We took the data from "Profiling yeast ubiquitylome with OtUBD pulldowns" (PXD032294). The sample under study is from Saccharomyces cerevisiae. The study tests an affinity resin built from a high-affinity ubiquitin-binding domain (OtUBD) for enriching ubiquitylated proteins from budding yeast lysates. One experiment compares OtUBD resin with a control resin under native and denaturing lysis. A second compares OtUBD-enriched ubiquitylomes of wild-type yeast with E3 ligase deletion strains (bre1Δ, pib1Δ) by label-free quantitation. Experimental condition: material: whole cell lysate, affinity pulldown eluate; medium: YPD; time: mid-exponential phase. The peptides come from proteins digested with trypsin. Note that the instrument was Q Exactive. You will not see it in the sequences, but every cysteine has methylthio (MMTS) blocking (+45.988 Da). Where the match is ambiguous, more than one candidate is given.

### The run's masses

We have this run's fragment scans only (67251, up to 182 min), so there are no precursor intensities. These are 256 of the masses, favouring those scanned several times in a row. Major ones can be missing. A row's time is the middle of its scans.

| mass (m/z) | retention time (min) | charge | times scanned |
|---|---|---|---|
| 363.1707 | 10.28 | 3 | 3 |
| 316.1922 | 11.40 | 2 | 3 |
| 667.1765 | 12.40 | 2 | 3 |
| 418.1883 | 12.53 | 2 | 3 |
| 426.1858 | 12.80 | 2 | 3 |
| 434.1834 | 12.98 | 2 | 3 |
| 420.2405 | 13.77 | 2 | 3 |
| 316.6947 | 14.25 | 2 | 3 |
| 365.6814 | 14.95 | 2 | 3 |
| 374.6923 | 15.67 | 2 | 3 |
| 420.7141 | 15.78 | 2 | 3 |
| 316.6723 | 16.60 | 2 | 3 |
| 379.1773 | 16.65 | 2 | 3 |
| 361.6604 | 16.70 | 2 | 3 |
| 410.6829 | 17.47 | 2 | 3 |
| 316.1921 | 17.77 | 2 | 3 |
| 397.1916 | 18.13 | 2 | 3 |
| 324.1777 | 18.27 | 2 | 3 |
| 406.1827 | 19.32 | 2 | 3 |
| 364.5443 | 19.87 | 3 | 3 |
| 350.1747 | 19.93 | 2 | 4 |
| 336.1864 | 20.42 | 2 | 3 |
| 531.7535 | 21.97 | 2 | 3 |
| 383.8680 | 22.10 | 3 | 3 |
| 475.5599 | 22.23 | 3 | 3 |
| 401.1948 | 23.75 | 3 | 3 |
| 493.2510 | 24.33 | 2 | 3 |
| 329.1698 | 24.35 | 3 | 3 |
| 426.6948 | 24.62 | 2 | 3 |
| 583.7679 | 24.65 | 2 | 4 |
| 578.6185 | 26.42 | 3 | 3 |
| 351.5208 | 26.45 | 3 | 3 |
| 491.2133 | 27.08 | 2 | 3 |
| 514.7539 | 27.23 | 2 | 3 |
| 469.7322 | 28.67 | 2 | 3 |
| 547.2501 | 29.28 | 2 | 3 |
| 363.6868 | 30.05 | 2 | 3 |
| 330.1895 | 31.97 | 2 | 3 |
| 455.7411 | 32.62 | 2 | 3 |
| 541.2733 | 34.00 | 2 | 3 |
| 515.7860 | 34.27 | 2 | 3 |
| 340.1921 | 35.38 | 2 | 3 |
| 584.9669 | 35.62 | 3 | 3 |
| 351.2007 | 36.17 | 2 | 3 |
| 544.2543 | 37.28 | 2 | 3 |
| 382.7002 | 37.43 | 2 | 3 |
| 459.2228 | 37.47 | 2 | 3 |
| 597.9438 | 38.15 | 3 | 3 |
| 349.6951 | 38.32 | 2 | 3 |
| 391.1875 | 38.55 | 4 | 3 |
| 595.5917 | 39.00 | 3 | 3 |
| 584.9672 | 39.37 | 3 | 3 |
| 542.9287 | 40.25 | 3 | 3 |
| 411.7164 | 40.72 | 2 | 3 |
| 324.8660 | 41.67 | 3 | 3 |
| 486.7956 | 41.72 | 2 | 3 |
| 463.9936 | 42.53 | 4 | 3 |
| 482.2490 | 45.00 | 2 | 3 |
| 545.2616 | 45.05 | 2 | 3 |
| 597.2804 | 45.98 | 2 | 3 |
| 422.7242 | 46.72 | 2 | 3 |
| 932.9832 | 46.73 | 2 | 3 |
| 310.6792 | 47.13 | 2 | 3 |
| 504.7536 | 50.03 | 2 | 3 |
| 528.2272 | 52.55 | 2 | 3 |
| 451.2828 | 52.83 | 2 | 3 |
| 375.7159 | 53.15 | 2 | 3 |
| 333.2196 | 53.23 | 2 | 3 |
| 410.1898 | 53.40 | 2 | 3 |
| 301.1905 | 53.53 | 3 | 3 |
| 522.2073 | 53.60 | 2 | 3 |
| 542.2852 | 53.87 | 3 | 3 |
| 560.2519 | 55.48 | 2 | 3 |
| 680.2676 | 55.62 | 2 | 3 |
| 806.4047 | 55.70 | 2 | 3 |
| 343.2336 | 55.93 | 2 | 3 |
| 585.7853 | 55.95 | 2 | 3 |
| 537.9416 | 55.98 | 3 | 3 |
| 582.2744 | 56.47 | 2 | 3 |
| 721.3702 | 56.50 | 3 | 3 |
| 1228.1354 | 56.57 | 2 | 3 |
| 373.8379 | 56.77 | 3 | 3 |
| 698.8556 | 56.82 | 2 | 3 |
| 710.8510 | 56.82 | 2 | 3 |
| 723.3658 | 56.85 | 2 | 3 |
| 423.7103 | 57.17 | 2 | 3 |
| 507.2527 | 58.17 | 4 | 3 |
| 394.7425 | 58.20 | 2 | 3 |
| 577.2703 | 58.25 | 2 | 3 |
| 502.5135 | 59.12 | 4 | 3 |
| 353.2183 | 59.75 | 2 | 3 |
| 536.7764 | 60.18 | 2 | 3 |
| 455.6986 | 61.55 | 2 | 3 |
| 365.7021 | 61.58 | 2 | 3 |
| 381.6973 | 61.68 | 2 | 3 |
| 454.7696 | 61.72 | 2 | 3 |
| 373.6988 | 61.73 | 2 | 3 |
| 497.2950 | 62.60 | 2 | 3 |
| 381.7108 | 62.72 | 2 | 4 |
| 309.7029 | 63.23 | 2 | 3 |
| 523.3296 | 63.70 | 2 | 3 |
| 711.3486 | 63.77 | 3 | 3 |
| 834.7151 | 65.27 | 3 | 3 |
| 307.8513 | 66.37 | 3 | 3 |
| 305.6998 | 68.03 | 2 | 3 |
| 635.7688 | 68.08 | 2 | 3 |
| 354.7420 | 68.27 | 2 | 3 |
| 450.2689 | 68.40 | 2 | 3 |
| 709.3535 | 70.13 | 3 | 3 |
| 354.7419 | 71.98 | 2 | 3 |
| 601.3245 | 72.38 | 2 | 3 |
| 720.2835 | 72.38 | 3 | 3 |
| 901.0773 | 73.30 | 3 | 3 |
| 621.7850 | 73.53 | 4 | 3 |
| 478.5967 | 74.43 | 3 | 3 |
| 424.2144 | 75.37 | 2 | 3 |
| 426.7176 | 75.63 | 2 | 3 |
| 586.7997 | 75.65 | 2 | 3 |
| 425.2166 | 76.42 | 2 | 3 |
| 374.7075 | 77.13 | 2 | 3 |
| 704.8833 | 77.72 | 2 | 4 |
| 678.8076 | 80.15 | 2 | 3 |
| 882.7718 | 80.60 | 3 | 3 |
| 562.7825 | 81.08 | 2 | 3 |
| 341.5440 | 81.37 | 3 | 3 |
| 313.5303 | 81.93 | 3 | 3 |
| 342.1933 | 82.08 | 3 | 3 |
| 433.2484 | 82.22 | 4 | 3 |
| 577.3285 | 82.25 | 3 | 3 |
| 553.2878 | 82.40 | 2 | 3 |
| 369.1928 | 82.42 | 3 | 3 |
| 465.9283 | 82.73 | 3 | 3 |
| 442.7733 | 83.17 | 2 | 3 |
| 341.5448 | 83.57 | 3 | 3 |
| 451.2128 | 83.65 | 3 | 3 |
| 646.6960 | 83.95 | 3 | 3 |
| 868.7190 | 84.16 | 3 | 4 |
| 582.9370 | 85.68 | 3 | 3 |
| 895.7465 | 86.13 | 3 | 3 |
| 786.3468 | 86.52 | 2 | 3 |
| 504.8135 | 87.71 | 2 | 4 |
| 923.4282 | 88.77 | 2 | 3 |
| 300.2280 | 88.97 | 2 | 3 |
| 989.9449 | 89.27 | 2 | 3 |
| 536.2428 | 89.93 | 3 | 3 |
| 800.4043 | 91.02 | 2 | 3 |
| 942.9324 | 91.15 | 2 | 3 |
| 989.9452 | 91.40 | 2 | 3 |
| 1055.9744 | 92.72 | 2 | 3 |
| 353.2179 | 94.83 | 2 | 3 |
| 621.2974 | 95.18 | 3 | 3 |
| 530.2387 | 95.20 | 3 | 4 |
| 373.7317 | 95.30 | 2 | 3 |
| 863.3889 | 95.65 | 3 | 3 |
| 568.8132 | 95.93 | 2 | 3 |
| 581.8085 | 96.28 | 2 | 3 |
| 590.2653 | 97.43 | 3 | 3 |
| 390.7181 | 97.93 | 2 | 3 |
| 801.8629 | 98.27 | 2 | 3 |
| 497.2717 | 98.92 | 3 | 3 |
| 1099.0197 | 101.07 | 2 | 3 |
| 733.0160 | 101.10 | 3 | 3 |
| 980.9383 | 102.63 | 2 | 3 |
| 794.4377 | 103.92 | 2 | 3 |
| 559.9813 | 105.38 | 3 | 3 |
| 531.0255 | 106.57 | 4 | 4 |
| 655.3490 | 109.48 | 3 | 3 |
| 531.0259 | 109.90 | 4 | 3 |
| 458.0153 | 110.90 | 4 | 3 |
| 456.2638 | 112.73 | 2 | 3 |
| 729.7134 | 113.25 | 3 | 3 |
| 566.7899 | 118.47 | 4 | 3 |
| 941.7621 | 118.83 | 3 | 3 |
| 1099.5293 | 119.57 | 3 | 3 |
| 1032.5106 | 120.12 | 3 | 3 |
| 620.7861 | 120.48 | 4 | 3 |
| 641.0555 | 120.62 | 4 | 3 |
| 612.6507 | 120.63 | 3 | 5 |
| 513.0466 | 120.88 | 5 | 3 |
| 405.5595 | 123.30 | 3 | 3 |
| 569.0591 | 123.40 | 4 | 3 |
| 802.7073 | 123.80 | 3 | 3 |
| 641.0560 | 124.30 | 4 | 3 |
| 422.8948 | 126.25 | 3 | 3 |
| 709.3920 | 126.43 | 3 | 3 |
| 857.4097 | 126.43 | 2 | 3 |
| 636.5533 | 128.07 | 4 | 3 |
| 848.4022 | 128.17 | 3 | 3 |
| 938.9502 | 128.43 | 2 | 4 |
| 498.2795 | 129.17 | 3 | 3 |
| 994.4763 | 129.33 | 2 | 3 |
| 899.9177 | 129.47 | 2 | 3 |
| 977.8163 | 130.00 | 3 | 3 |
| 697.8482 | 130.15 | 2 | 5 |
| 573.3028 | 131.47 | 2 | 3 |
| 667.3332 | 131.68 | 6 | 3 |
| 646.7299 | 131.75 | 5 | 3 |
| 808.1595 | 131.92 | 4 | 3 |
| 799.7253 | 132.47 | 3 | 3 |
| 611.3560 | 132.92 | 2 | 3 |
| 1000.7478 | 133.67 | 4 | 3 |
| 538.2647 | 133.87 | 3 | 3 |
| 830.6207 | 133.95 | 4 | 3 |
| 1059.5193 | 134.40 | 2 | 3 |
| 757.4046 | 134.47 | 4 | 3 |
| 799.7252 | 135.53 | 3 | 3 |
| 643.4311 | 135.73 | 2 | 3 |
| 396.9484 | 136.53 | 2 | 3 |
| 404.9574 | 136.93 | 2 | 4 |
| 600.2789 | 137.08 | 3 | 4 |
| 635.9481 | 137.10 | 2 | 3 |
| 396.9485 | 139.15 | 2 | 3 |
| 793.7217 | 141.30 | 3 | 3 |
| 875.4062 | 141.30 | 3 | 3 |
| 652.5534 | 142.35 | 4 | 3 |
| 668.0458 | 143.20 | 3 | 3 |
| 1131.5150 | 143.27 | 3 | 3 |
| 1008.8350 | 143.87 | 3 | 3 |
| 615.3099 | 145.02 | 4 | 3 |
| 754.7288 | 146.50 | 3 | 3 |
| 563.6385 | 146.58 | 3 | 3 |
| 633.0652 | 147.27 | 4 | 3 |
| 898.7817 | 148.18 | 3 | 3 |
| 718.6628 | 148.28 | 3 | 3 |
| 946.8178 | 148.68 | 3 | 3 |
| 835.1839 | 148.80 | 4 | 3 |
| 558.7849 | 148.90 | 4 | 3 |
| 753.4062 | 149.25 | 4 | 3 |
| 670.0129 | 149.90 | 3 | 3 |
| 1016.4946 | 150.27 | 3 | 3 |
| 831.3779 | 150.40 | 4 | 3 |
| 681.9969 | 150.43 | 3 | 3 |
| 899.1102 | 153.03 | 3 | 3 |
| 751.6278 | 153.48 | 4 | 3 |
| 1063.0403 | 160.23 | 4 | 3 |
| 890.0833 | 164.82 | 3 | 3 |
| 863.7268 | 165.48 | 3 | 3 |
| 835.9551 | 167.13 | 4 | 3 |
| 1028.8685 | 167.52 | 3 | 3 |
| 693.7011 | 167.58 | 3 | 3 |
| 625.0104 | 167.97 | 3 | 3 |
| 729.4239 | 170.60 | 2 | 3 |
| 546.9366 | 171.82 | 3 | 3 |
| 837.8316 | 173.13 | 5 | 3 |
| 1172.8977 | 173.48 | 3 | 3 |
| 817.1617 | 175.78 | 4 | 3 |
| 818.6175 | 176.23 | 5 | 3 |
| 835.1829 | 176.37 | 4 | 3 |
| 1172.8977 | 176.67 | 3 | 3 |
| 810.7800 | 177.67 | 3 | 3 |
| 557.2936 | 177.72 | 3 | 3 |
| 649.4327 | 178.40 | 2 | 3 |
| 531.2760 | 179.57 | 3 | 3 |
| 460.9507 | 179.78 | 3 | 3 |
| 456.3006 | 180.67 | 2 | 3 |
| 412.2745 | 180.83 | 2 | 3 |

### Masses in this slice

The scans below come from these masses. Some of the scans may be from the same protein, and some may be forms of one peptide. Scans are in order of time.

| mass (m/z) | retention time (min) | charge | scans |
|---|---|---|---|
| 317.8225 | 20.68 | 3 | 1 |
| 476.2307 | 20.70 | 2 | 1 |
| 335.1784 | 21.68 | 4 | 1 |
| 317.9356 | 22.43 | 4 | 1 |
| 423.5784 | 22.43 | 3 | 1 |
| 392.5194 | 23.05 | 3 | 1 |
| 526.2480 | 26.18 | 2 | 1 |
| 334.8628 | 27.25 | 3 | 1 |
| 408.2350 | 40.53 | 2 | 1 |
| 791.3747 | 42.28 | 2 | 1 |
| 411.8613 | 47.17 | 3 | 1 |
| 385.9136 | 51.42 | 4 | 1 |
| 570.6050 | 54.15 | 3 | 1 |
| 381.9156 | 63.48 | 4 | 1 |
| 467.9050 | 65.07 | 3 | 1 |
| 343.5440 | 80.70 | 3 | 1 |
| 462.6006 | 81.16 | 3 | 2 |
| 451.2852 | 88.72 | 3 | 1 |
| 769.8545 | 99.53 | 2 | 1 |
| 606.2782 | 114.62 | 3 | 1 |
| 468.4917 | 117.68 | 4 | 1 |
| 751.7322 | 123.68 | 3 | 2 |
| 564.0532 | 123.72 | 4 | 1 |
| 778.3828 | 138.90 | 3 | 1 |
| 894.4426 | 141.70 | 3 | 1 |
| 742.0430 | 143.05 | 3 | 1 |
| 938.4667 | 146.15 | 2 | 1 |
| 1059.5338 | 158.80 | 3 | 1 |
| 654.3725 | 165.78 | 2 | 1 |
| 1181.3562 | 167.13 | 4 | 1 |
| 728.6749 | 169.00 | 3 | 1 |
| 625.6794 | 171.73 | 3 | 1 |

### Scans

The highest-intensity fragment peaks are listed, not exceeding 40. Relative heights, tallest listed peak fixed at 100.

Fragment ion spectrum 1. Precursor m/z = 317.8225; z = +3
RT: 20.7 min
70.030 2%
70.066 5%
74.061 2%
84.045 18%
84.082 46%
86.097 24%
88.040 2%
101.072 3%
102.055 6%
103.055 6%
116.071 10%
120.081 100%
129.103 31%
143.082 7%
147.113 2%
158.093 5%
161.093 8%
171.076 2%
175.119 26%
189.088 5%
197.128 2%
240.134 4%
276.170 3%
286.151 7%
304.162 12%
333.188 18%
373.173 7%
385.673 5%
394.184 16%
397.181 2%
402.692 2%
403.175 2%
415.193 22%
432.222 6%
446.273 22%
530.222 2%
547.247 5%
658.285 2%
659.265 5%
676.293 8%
What it could be:
1. FKEDQER [0.99]
What each peak is: 84.045 is imm(E-H2O) | 84.082 is imm(K-NH3) | 88.040 is imm(D) | 101.072 is imm(Q) | 102.055 is imm(E) | 120.081 is imm(F) | 158.093 is y1-NH3+ | 175.119 is y1+ | 276.170 is b2+ | 286.151 is y2-H2O+ | 304.162 is y2+ | 373.173 is internal-KED | 394.184 is y6-NH3++ | 402.692 is y6++ | 415.193 is y3-NH3+ | 432.222 is y3+ | 530.222 is y4-NH3+ | 547.247 is y4+ | 658.285 is y5-H2O+ | 659.265 is y5-NH3+ | 676.293 is y5+

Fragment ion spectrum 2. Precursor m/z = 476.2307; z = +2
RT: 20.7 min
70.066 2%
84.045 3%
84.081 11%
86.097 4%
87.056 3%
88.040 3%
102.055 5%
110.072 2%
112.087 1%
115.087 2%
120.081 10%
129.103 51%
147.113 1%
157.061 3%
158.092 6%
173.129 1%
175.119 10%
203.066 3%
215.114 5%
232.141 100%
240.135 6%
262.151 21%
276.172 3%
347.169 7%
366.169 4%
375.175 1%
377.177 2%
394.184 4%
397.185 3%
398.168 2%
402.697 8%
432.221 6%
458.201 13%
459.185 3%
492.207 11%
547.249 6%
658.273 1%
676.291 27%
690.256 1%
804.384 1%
Same neutral mass as scan 1, in a different charge state and at about the same time. Recurring here: scan 1's b2+, y1+, y3+, y4+, y5+ and y6++.
What it could be:
1. FKEDQER [0.99]
What each peak is: 84.045 is imm(E-H2O) | 84.081 is imm(K-NH3) | 88.040 is imm(D) | 102.055 is imm(E) | 112.087 is imm(R-NH3) | 120.081 is imm(F) | 158.092 is y1-NH3+ | 175.119 is y1+ | 276.172 is b2+ | 394.184 is y6-NH3++ | 402.697 is y6++ | 432.221 is y3+ | 547.249 is y4+ | 676.291 is y5+ | 804.384 is y6+

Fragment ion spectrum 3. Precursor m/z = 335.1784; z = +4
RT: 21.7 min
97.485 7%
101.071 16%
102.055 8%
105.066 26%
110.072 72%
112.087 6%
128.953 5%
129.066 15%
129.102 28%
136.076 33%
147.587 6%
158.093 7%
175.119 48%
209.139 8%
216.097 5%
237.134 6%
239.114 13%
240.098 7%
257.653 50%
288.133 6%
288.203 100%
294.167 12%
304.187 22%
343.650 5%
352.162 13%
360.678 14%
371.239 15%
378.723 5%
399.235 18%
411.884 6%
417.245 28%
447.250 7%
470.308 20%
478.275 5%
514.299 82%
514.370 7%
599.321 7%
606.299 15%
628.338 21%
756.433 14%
What it could be:
1. SQQTHKNPELR [0.99]
What each peak is: 101.071 is imm(Q) | 102.055 is imm(E) | 110.072 is imm(H) | 112.087 is imm(R-NH3) | 158.093 is y1-NH3+ | 175.119 is y1+ | 216.097 is b2+ | 239.114 is internal-TH | 257.653 is y4++ | 288.203 is y2+ | 378.723 is y6++ | 399.235 is y3-H2O+ | 417.245 is y3+ | 447.250 is y7++ | 514.299 is y4+ | 628.338 is y5+ | 756.433 is y6+

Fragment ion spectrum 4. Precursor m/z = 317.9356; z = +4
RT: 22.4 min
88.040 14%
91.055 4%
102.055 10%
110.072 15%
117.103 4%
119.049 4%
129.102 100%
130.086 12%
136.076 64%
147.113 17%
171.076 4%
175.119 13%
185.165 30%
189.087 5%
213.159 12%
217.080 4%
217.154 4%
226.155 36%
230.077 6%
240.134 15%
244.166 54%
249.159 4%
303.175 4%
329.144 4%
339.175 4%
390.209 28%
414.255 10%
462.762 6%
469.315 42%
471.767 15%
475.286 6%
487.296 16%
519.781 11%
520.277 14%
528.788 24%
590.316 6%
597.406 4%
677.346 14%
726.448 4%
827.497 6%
What it could be:
1. IVNDTEKPKPK [0.99]
What each peak is: 88.040 is imm(D) | 102.055 is imm(E) | 129.102 is y1-H2O+ | 130.086 is y1-NH3+ | 147.113 is y1+ | 185.165 is a2+ | 189.087 is internal-DT-CO | 213.159 is b2+ | 217.080 is internal-DT | 226.155 is y2-H2O+ | 230.077 is internal-ND | 244.166 is y2+ | 329.144 is internal-VND | 414.255 is y7++ | 462.762 is y8-H2O++ | 469.315 is y4+ | 471.767 is y8++ | 519.781 is y9-H2O++ | 520.277 is y9-NH3++ | 528.788 is y9++ | 597.406 is y5+ | 726.448 is y6+ | 827.497 is y7+

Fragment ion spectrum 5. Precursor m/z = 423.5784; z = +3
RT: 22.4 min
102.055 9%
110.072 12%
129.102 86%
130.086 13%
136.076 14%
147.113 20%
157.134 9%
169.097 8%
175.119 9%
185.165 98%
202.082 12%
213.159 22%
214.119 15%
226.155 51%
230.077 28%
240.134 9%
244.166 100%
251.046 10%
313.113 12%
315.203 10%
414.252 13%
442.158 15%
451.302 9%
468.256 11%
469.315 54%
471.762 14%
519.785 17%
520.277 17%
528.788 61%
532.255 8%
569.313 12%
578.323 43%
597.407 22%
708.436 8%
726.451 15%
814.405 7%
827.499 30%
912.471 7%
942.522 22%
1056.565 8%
The same neutral mass as scan 4, in a different charge state and at about the same time. Recurring here: that scan's y2+, y4+, y5+, y6+, y7+, y7++, y8++ and y9++.
What it could be:
1. IVNDTEKPKPK [0.99]
What each peak is: 102.055 is imm(E) | 129.102 is y1-H2O+ | 130.086 is y1-NH3+ | 147.113 is y1+ | 185.165 is a2+ | 202.082 is internal-ND-CO | 213.159 is b2+ | 214.119 is internal-VN | 226.155 is y2-H2O+ | 230.077 is internal-ND | 244.166 is y2+ | 414.252 is y7++ | 451.302 is y4-H2O+ | 469.315 is y4+ | 471.762 is y8++ | 519.785 is y9-H2O++ | 520.277 is y9-NH3++ | 528.788 is y9++ | 569.313 is y10-H2O++ | 578.323 is y10++ | 597.407 is y5+ | 708.436 is y6-H2O+ | 726.451 is y6+ | 827.499 is y7+ | 942.522 is y8+ | 1056.565 is y9+

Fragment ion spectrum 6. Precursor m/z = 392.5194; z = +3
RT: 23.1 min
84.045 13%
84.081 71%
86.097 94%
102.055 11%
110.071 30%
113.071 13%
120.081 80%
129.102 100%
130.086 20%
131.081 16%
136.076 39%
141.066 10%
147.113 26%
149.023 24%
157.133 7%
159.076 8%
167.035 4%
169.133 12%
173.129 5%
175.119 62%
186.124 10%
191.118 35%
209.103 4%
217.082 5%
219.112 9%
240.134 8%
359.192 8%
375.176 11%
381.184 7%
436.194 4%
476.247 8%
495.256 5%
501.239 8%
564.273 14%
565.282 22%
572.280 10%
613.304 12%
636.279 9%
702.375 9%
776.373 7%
What it could be:
1. GTNAAHEAGGYK [0.90]
What each peak is: 84.045 is imm(E-H2O) | 84.081 is imm(K-NH3) | 102.055 is imm(E) | 110.071 is imm(H) | 129.102 is y1-H2O+ | 130.086 is y1-NH3+ | 131.081 is a2+ | 136.076 is imm(Y) | 141.066 is b2-H2O+ | 147.113 is y1+ | 159.076 is b2+ | 381.184 is y7++ | 495.256 is y5+

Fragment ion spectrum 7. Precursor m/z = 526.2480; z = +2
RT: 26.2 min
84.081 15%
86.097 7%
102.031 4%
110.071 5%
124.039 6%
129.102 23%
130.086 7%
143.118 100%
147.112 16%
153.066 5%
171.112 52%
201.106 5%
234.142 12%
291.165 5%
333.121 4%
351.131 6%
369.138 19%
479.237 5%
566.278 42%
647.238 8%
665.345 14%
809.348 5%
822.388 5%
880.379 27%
What it could be:
1. [Gln->pyro-Glu]-QSSTVSSTGSK [0.99]
What each peak is: 84.081 is imm(K-NH3) | 129.102 is y1-H2O+ | 130.086 is y1-NH3+ | 147.112 is y1+ | 234.142 is y2+ | 291.165 is y3+ | 369.138 is b4-H2O+ | 479.237 is y5+ | 566.278 is y6+ | 665.345 is y7+

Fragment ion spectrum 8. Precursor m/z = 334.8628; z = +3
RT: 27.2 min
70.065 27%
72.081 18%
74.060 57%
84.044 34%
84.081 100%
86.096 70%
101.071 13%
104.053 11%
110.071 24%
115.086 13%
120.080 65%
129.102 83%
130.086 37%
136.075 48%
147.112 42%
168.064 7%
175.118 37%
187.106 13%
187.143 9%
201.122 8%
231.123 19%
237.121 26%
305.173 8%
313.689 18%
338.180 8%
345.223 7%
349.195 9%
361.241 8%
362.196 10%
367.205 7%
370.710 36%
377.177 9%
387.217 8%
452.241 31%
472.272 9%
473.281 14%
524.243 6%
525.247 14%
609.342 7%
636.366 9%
What it could be:
1. TKHFQTIK [0.99]
What each peak is: 74.060 is y1++ | 84.044 is imm(Q-NH3) | 84.081 is imm(K-NH3) | 86.096 is imm(L/I) | 101.071 is imm(Q) | 110.071 is imm(H) | 120.080 is imm(F) | 129.102 is y1-H2O+ | 130.086 is y1-NH3+ | 147.112 is y1+ | 349.195 is b3-H2O+ | 361.241 is y3+ | 367.205 is b3+ | 377.177 is internal-FQT | 387.217 is y6++ | 472.272 is y4-NH3+ | 636.366 is y5+

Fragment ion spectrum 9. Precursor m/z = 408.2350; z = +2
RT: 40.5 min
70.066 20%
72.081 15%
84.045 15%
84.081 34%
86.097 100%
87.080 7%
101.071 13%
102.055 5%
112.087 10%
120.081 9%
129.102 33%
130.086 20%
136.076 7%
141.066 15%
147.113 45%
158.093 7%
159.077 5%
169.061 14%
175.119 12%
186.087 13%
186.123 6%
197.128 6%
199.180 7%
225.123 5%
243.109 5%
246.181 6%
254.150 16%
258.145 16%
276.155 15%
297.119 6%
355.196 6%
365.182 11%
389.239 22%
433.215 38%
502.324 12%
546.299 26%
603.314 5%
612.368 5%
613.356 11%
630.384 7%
What it could be:
1. ANQLLEK [0.99]
What each peak is: 84.045 is imm(E-H2O) | 84.081 is imm(K-NH3) | 86.097 is imm(L/I) | 101.071 is imm(Q) | 102.055 is imm(E) | 129.102 is y1-H2O+ | 130.086 is y1-NH3+ | 147.113 is y1+ | 158.093 is a2+ | 169.061 is b2-NH3+ | 186.087 is b2+ | 243.109 is internal-NQ | 258.145 is y2-H2O+ | 276.155 is y2+ | 297.119 is b3-NH3+ | 389.239 is y3+ | 502.324 is y4+ | 612.368 is y5-H2O+ | 613.356 is y5-NH3+ | 630.384 is y5+

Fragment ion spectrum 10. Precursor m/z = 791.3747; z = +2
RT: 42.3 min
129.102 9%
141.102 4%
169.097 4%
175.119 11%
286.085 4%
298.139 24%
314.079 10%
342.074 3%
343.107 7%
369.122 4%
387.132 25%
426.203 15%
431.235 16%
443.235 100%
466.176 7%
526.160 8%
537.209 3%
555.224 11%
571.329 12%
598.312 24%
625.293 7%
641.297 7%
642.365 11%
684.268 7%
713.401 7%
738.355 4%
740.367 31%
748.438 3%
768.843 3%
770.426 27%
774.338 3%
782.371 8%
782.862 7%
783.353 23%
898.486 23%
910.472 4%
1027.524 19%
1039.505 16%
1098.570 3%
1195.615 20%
What it could be: unassigned

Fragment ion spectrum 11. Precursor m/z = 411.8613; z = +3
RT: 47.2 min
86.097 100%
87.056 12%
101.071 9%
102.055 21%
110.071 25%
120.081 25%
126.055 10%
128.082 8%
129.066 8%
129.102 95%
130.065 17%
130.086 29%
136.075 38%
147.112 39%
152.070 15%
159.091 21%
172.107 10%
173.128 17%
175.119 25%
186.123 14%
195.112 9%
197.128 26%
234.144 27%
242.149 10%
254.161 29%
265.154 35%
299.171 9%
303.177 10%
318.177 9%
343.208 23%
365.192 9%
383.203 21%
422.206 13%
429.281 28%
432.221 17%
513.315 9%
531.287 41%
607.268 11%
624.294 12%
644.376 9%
What it could be:
1. RPEWNEGMSK [0.99]
What each peak is: 87.056 is imm(N) | 102.055 is imm(E) | 129.102 is y1-H2O+ | 130.086 is y1-NH3+ | 147.112 is y1+ | 159.091 is imm(W) | 234.144 is y2+ | 254.161 is b2+ | 383.203 is b3+ | 422.206 is y4+

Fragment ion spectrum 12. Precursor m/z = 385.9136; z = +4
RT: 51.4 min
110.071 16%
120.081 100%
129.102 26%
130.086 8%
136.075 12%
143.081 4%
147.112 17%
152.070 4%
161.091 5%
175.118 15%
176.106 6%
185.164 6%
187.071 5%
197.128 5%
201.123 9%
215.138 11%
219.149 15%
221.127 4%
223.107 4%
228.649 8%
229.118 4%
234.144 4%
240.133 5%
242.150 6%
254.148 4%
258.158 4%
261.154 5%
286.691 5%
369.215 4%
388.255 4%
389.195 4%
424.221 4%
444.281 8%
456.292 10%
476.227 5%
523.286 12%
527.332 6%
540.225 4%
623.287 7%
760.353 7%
What it could be:
1. FTSDEHHFSM[Oxidation]MR [0.35]
2. FTSDEHHFSMM[Oxidation]R [0.25]
The fragments leave the site open.
What each peak is, taking the likeliest candidate: 110.071 is imm(H) | 120.081 is imm(F) | 175.118 is y1+ | 221.127 is a2+ | 389.195 is y3-CH4SO+ | 476.227 is y4-CH4SO+ | 540.225 is y4+ | 760.353 is y6-CH4SO+

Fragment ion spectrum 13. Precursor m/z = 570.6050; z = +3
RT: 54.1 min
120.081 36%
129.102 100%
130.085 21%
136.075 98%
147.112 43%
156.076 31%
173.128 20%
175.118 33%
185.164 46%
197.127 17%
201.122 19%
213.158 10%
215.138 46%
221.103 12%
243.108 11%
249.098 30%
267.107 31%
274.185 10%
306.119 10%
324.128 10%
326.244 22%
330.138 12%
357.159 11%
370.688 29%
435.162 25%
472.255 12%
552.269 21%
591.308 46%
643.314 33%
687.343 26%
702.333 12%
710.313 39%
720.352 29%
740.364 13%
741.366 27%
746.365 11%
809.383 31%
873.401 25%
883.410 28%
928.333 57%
What it could be: no confident match

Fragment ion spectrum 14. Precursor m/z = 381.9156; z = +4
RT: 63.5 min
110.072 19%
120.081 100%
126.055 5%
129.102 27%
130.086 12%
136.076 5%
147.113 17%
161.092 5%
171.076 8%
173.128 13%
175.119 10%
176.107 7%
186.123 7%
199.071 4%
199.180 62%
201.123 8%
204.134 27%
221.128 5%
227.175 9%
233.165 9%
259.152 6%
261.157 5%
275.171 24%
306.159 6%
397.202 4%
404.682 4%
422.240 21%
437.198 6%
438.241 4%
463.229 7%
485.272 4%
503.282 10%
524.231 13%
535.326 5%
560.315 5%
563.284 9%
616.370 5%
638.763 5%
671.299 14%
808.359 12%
What it could be:
1. FTSDEHHFSMMR [0.99]
What each peak is: 110.072 is imm(H) | 120.081 is imm(F) | 175.119 is y1+ | 221.128 is a2+ | 306.159 is y2+ | 404.682 is y6++ | 437.198 is y3+ | 524.231 is y4+ | 638.763 is y10++ | 671.299 is y5+ | 808.359 is y6+

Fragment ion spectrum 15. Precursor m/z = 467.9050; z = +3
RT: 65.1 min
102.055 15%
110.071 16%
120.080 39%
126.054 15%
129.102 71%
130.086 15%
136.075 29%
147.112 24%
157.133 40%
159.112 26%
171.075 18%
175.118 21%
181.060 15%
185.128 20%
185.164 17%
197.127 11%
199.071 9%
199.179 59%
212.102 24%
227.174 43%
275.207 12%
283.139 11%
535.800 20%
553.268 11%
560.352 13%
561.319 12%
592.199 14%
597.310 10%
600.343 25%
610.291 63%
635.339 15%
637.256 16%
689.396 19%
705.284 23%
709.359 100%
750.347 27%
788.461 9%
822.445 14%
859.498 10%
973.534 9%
What it could be:
1. ESDPNAVEWVKK [0.99]
What each peak is: 102.055 is a1+ | 129.102 is y1-H2O+ | 130.086 is y1-NH3+ | 147.112 is y1+ | 199.071 is b2-H2O+ | 275.207 is y2+ | 535.800 is y9++ | 560.352 is y4+ | 689.396 is y5+ | 788.461 is y6+ | 859.498 is y7+ | 973.534 is y8+

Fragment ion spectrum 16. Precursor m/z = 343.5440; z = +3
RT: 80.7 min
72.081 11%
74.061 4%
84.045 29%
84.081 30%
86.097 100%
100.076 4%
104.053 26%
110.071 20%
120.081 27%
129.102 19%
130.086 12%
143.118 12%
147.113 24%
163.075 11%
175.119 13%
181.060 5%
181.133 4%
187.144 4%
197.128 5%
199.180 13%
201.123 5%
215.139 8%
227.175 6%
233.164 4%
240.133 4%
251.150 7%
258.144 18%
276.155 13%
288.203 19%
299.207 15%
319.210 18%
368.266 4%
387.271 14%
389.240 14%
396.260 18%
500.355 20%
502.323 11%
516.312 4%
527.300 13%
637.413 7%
What it could be:
1. KGIPMLIEK [0.99]
What each peak is: 74.061 is y1++ | 84.045 is imm(E-H2O) | 84.081 is imm(K-NH3) | 86.097 is imm(L/I) | 104.053 is imm(M) | 129.102 is y1-H2O+ | 130.086 is y1-NH3+ | 147.113 is y1+ | 199.180 is internal-LI-CO | 227.175 is internal-LI | 258.144 is y2-H2O+ | 276.155 is y2+ | 299.207 is b3+ | 368.266 is a4+ | 389.240 is y3+ | 396.260 is b4+ | 502.323 is y4+ | 527.300 is b5+

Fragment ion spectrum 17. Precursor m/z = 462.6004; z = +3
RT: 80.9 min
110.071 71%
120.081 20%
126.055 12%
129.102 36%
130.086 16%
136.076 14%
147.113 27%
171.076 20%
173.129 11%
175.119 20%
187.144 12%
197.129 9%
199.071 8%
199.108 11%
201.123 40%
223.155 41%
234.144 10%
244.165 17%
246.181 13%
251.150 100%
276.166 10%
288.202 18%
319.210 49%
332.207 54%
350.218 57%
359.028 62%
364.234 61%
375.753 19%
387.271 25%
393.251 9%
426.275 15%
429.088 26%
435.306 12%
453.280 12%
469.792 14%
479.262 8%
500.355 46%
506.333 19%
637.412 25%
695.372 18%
What it could be: unassigned

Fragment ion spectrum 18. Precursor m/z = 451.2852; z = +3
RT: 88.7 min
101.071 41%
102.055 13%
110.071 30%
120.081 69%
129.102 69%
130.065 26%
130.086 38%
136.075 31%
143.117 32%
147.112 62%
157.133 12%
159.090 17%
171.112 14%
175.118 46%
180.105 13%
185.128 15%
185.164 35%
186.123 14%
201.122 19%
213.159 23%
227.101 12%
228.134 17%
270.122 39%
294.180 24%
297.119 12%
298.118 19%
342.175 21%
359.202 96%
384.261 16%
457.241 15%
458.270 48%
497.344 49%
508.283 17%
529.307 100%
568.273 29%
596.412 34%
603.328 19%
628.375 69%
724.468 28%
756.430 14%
What it could be:
1. GKVVLVQVAVPSR [0.99]
What each peak is: 101.071 is imm(Q) | 143.117 is internal-VA-CO | 171.112 is internal-VA | 175.118 is y1+ | 180.105 is y3++ | 185.164 is internal-VL-CO | 186.123 is b2+ | 213.159 is internal-VL | 228.134 is internal-VQ | 342.175 is y3-NH3+ | 359.202 is y3+ | 384.261 is b4+ | 458.270 is y4+ | 497.344 is b5+ | 529.307 is y5+ | 596.412 is b6+ | 628.375 is y6+ | 724.468 is b7+ | 756.430 is y7+

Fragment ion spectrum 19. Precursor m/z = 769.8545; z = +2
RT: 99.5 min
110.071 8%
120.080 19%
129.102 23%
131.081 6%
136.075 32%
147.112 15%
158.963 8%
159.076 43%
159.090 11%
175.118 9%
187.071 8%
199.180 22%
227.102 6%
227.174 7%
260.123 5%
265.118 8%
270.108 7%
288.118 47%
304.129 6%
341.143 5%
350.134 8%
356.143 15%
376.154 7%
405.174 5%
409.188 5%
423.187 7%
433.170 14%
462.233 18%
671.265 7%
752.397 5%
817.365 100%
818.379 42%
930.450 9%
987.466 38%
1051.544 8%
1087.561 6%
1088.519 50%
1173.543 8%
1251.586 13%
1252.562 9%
What it could be:
1. TGEYTGLPEEWEK [0.99]
What each peak is: 129.102 is y1-H2O+ | 131.081 is a2+ | 136.075 is imm(Y) | 147.112 is y1+ | 159.076 is b2+ | 159.090 is imm(W) | 187.071 is internal-GE | 227.102 is internal-PE | 260.123 is a3+ | 265.118 is internal-YT | 270.108 is b3-H2O+ | 288.118 is b3+ | 350.134 is internal-GEY | 356.143 is internal-PEE | 409.188 is y6++ | 433.170 is b4-H2O+ | 462.233 is y3+ | 671.265 is internal-PEEWE | 817.365 is y6+ | 930.450 is y7+ | 987.466 is y8+ | 1088.519 is y9+ | 1251.586 is y10+

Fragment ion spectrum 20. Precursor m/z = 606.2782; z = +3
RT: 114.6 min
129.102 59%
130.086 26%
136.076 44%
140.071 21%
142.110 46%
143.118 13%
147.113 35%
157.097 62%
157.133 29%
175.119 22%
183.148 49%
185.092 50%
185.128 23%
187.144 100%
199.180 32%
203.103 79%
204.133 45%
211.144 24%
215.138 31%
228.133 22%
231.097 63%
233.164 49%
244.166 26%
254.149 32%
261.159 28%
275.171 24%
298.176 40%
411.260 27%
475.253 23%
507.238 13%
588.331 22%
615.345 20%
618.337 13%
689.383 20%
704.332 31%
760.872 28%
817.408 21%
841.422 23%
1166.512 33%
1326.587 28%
What it could be:
1. TEFIECTNAFNEKPK [0.90]
What each peak is: 129.102 is y1-H2O+ | 130.086 is y1-NH3+ | 147.113 is y1+ | 203.103 is a2+ | 231.097 is b2+ | 244.166 is y2+ | 615.345 is y5+ | 1326.587 is y11+

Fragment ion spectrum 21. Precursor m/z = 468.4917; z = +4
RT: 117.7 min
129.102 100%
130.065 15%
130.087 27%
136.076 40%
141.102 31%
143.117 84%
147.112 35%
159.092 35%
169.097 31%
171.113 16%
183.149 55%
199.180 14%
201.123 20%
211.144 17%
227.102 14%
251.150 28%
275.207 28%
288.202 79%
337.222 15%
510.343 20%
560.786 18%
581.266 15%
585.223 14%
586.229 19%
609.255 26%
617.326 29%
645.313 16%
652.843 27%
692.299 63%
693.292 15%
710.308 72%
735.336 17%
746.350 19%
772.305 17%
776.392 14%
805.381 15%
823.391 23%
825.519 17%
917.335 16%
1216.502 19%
What it could be:
1. GIPLNDDDRWDWLKK [0.60]
What each peak is: 129.102 is y1-H2O+ | 130.087 is y1-NH3+ | 143.117 is a2+ | 147.112 is y1+ | 159.092 is imm(W) | 171.113 is b2+ | 275.207 is y2+

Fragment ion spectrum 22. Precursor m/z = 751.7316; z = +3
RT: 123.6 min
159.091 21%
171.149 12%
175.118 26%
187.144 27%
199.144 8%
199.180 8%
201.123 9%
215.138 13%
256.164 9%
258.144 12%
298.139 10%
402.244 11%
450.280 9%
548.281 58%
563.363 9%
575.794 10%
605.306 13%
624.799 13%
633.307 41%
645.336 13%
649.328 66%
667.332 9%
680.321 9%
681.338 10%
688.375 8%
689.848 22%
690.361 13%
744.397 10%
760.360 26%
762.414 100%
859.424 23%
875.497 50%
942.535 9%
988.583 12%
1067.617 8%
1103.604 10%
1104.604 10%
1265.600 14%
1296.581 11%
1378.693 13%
What it could be:
1. KLAHLQESNEDLLLTPFER [0.99]
What each peak is: 175.118 is y1+ | 187.144 is internal-LT-CO | 215.138 is internal-LT | 450.280 is b4+ | 548.281 is y4+ | 563.363 is b5+ | 575.794 is b10++ | 624.799 is b11-NH3++ | 633.307 is b11++ | 649.328 is y5+ | 681.338 is b12-NH3++ | 689.848 is b12++ | 744.397 is y6-H2O+ | 762.414 is y6+ | 875.497 is y7+ | 988.583 is y8+ | 1103.604 is y9+ | 1104.604 is y9+ M+1 | 1265.600 is b11+ | 1378.693 is b12+

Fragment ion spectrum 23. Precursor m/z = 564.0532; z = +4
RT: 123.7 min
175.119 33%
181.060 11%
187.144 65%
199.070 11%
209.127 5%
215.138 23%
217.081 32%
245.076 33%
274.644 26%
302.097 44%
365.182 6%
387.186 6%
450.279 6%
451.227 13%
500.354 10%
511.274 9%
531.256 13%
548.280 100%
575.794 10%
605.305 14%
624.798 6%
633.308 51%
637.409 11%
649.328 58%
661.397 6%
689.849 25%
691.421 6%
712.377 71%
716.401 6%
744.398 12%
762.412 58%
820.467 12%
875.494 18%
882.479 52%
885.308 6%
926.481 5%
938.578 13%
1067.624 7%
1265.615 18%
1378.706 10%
The same neutral mass as scan 22, in a different charge state and at about the same time. Recurring here: that scan's b11++, b12+, b12++, y1+, y4+, y5+, y6+ and y7+.
What it could be:
1. KLAHLQESNEDLLLTPFER [0.99]
What each peak is: 175.119 is y1+ | 187.144 is internal-LT-CO | 199.070 is internal-ES-H2O | 215.138 is internal-LT | 217.081 is internal-ES | 245.076 is internal-ED | 274.644 is y4++ | 450.279 is b4+ | 451.227 is y3+ | 511.274 is b9++ | 531.256 is y4-NH3+ | 548.280 is y4+ | 575.794 is b10++ | 624.798 is b11-NH3++ | 633.308 is b11++ | 649.328 is y5+ | 689.849 is b12++ | 691.421 is b6+ | 744.398 is y6-H2O+ | 762.412 is y6+ | 820.467 is b7+ | 875.494 is y7+ | 1265.615 is b11+ | 1378.706 is b12+

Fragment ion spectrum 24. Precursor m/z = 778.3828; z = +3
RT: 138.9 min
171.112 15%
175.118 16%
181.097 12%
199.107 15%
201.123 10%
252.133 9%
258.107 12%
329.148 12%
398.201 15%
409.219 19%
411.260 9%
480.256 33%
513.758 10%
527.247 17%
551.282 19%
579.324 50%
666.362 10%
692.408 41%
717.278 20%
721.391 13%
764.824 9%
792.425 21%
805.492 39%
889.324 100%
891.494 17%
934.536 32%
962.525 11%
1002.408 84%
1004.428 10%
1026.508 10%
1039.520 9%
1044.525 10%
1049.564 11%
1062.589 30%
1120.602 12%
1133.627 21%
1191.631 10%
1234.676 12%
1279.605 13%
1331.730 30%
What it could be:
1. SRDEGGN[Deamidated]GDIPTAQELLVAYAR [0.90]
What each peak is: 171.112 is internal-VA | 175.118 is y1+ | 181.097 is internal-PT-H2O | 199.107 is internal-PT | 258.107 is internal-QE | 398.201 is internal-PTAQ | 409.219 is y3+ | 480.256 is y4+ | 527.247 is internal-PTAQE | 579.324 is y5+ | 666.362 is y12++ | 692.408 is y6+ | 717.278 is b7+ | 764.824 is b15++ | 805.492 is y7+ | 889.324 is b9+ | 934.536 is y8+ | 1002.408 is b10+ | 1062.589 is y9+ | 1133.627 is y10+ | 1234.676 is y11+ | 1331.730 is y12+

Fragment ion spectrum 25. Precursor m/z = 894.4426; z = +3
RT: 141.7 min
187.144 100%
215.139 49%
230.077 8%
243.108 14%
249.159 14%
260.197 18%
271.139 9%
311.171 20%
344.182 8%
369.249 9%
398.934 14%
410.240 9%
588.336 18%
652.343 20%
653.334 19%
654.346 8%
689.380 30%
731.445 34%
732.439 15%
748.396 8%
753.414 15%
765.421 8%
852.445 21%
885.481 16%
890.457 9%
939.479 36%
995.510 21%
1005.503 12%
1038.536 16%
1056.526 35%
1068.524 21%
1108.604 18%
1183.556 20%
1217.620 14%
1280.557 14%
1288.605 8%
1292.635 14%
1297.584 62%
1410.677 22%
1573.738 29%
What it could be:
1. TIEPVNVNQIYINDESYTNDVLK [0.90]
What each peak is: 187.144 is a2+ | 215.139 is b2+ | 230.077 is internal-ND | 243.108 is internal-NQ | 260.197 is y2+ | 311.171 is internal-PVN | 344.182 is b3+ | 410.240 is internal-PVNV | 588.336 is y5+ | 652.343 is internal-PVNVNQ | 654.346 is b6+ | 689.380 is y6+ | 753.414 is b7+ | 852.445 is y7+ | 939.479 is y8+ | 995.510 is b9+ | 1005.503 is y17-H2O++ | 1068.524 is y9+ | 1108.604 is b10+ | 1183.556 is y10+ | 1280.557 is y11-NH3+ | 1297.584 is y11+ | 1410.677 is y12+ | 1573.738 is y13+

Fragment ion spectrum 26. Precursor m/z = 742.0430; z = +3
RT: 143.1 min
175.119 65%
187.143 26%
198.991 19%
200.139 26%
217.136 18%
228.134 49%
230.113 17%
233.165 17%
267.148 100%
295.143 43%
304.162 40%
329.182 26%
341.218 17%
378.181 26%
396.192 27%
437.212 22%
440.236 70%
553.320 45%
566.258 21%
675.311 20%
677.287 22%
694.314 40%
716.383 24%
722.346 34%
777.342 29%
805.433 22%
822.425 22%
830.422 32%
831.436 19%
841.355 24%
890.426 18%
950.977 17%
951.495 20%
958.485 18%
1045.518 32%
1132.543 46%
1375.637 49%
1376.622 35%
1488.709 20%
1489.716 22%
What it could be:
1. FFTLNIINESSQNYIGAHR [0.99]
What each peak is: 175.119 is y1+ | 200.139 is internal-LN-CO | 228.134 is internal-LN | 267.148 is a2+ | 295.143 is b2+ | 329.182 is internal-TLN | 341.218 is internal-LNI | 378.181 is b3-H2O+ | 396.192 is b3+ | 440.236 is y4+ | 553.320 is y5+ | 716.383 is y6+ | 830.422 is y7+ | 958.485 is y8+ | 1045.518 is y9+ | 1132.543 is y10+ | 1375.637 is y12+ | 1488.709 is y13+ | 1489.716 is y13+ M+1

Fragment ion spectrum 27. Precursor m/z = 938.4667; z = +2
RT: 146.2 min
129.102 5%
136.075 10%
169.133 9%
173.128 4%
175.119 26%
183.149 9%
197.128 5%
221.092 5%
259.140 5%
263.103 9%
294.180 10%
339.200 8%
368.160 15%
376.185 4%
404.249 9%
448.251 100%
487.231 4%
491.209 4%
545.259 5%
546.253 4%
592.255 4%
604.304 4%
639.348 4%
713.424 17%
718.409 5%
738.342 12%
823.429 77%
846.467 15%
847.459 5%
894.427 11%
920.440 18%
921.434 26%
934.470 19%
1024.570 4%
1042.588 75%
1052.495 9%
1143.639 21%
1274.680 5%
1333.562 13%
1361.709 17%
What it could be:
1. YGFFSMTPVGATNVGSIK [0.99]
What each peak is: 129.102 is y1-H2O+ | 136.075 is imm(Y) | 221.092 is b2+ | 368.160 is b3+ | 404.249 is y4+ | 718.409 is y7+ | 846.467 is y9+ | 1024.570 is y11-H2O+ | 1042.588 is y11+ | 1143.639 is y12+ | 1274.680 is y13+ | 1361.709 is y14+

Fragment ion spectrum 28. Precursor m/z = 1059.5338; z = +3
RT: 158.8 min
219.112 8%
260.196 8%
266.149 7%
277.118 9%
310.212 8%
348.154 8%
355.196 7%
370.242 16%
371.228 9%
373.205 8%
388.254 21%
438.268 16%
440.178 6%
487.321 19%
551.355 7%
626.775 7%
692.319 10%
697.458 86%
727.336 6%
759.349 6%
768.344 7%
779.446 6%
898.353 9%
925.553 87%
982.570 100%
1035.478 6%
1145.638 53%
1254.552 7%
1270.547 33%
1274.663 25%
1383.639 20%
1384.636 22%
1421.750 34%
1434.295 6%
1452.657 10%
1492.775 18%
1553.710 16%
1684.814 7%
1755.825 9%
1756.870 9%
What it could be:
1. GTTLINSSHDDELSTLAFEYGPMPLVQIK [0.90]
What each peak is: 219.112 is internal-AF | 260.196 is y2+ | 277.118 is internal-FE | 310.212 is internal-PLV | 348.154 is internal-AFE | 355.196 is b4-H2O+ | 370.242 is y3-H2O+ | 371.228 is y3-NH3+ | 373.205 is b4+ | 388.254 is y3+ | 438.268 is internal-PLVQ | 440.178 is internal-FEY | 487.321 is y4+ | 551.355 is internal-PLVQI | 626.775 is b12-H2O++ | 692.319 is b13++ | 697.458 is y6+ | 727.336 is b14-NH3++ | 925.553 is y8+ | 982.570 is y9+ | 1145.638 is y10+ | 1270.547 is b12+ | 1274.663 is y11+ | 1383.639 is b13+ | 1384.636 is b13+ M+1 | 1421.750 is y12+ | 1452.657 is b14-H2O+ | 1492.775 is y13+ | 1553.710 is b15-H2O+ | 1684.814 is b16+ | 1755.825 is b17+

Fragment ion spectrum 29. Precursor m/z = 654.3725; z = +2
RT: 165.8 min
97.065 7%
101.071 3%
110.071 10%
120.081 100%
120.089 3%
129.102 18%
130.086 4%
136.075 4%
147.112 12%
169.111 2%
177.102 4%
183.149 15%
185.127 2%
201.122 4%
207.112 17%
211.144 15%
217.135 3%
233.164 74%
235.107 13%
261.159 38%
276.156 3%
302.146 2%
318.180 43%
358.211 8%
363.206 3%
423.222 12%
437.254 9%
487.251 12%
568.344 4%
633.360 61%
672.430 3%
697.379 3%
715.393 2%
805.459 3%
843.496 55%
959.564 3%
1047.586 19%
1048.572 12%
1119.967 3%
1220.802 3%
What it could be:
1. FLGFPLPIFEK [0.99]
What each peak is: 120.081 is imm(F) | 129.102 is y1-H2O+ | 130.086 is y1-NH3+ | 147.112 is y1+ | 183.149 is internal-PL-CO | 211.144 is internal-PL | 233.164 is a2+ | 261.159 is b2+ | 276.156 is y2+ | 318.180 is b3+ | 358.211 is internal-FPL | 423.222 is y3+ | 487.251 is internal-PIFE | 568.344 is internal-PLPIF | 633.360 is y5+ | 843.496 is y7+ | 1047.586 is y9+

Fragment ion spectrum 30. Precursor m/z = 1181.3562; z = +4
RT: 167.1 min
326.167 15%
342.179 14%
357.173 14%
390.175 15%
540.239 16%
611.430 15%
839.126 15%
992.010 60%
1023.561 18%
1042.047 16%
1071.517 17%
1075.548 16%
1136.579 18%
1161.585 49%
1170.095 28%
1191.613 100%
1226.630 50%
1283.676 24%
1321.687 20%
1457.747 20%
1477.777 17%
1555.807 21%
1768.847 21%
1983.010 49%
What it could be:
1. LNNPEVSLRPENIYEFNQLIQEVPLDLSHEPISQLIYDSR [0.60]
What each peak is: 342.179 is b3+ | 357.173 is internal-ENI | 390.175 is internal-FNQ | 540.239 is y4+ | 992.010 is y17++ | 1023.561 is b9+ | 1161.585 is y20-NH3++ | 1170.095 is y20++ | 1191.613 is y10+ | 1226.630 is y21++ | 1457.747 is y12+ | 1477.777 is y25++ | 1983.010 is y17+

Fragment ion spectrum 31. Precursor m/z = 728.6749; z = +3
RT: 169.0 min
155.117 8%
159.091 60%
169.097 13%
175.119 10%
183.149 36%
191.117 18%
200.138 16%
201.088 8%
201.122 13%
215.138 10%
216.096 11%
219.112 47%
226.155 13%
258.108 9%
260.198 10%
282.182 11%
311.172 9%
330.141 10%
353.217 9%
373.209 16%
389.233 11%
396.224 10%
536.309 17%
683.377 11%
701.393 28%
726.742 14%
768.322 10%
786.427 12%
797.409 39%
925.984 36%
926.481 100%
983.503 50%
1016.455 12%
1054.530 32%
What it could be:
1. FGEAYEAFSQAWNFFELK [0.90]
What each peak is: 159.091 is imm(W) | 258.108 is internal-GEA | 260.198 is y2+ | 536.309 is y4+ | 683.377 is y5+ | 768.322 is b7+ | 797.409 is y6+ | 983.503 is y7+ | 1054.530 is y8+

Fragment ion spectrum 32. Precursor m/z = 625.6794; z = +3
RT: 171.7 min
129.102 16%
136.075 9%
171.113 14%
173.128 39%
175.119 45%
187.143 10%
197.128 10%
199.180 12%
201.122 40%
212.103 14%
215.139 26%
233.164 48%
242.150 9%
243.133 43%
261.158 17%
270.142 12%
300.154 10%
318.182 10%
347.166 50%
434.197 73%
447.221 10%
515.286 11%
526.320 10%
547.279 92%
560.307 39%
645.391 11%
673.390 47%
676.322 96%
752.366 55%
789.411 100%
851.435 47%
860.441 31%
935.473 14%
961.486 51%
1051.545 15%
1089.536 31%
What it could be:
1. IFGLELIQTALEISGDR [0.99]
What each peak is: 171.113 is internal-GL | 173.128 is internal-IS-CO | 175.119 is y1+ | 201.122 is internal-IS | 215.139 is internal-LE-CO | 233.164 is a2+ | 242.150 is internal-IQ | 243.133 is internal-LE | 261.158 is b2+ | 300.154 is internal-GLE | 318.182 is b3+ | 347.166 is y3+ | 434.197 is y4+ | 447.221 is internal-FGLE | 547.279 is y5+ | 560.307 is b5+ | 645.391 is a6+ | 673.390 is b6+ | 676.322 is y6+ | 789.411 is y7+ | 860.441 is y8+ | 961.486 is y9+ | 1089.536 is y10+

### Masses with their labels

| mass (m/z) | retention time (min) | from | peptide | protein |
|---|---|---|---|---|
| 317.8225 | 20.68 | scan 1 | FKEDQER | RRP7 |
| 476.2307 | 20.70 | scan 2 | FKEDQER | RRP7 |
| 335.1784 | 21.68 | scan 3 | SQQTHKNPELR | SRV2 |
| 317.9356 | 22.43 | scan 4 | IVNDTEKPKPK | HSP42 |
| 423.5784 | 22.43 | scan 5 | IVNDTEKPKPK | HSP42 |
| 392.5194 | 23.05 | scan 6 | GTNAAHEAGGYK | STE20 |
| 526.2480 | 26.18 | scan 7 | [Gln->pyro-Glu]-QSSTVSSTGSK | SRV2 |
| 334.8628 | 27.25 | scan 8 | TKHFQTIK | LSG1 |
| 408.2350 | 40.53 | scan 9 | ANQLLEK | LSG1 |
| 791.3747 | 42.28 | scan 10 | unknown | - |
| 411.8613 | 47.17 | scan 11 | RPEWNEGMSK | LSG1 |
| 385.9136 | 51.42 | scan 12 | FTSDEHHFSM[Oxidation]MR (only a guess) | CHO1, if the peptide is right |
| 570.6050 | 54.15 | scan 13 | unknown | - |
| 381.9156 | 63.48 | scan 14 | FTSDEHHFSMMR | CHO1 |
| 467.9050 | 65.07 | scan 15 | ESDPNAVEWVKK | SRV2 |
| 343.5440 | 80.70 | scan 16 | KGIPMLIEK | GEA2 |
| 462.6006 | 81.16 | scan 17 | unknown | - |
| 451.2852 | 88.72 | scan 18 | GKVVLVQVAVPSR | TPS1 |
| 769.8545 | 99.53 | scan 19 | TGEYTGLPEEWEK | STE20 |
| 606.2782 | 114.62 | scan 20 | TEFIECTNAFNEKPK | GEA2 |
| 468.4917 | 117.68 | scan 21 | GIPLNDDDRWDWLKK (uncertain) | YDR248C, if the peptide is right |
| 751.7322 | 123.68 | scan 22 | KLAHLQESNEDLLLTPFER | LSG1 |
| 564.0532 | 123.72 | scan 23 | KLAHLQESNEDLLLTPFER | LSG1 |
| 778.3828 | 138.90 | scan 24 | SRDEGGN[Deamidated]GDIPTAQELLVAYAR | LSG1 |
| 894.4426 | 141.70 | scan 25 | TIEPVNVNQIYINDESYTNDVLK | GEA2 |
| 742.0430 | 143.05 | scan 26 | FFTLNIINESSQNYIGAHR | GEA2 |
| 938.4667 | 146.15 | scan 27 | YGFFSMTPVGATNVGSIK | PSD1 |
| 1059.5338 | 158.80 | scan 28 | GTTLINSSHDDELSTLAFEYGPMPLVQIK | GEA2 |
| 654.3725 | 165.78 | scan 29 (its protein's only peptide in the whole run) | FLGFPLPIFEK | AVL9 (rests on one peptide) |
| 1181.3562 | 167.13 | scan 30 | LNNPEVSLRPENIYEFNQLIQEVPLDLSHEPISQLIYDSR (uncertain) | ACL4, if the peptide is right |
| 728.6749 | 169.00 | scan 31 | FGEAYEAFSQAWNFFELK | ACL4 |
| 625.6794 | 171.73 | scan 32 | IFGLELIQTALEISGDR | GEA2 |

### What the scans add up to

- Scans 3, 7 and 15: 3 peptides of Adenylyl cyclase-associated protein (SRV2, P17555). These scans cover residues 209-220 and 330-351 of its 526 residues.
- Scans 6 and 19: 2 peptides of Serine/threonine-protein kinase STE20 (STE20, Q03497). These scans cover residues 56-67 and 355-367 of its 939 residues.
- Scans 8, 9, 11, 22, 23 and 24: 5 peptides of Large subunit GTPase 1 (LSG1, P53145). These scans cover residues 139-148, 165-183, 268-274, 371-378 and 445-466 of its 640 residues.
- Scans 16, 20, 25, 26, 28 and 32: 6 peptides of ARF guanine-nucleotide exchange factor 2 (GEA2, P39993). These scans cover residues 125-143, 231-253, 357-373, 561-584 and 867-895 of its 1459 residues.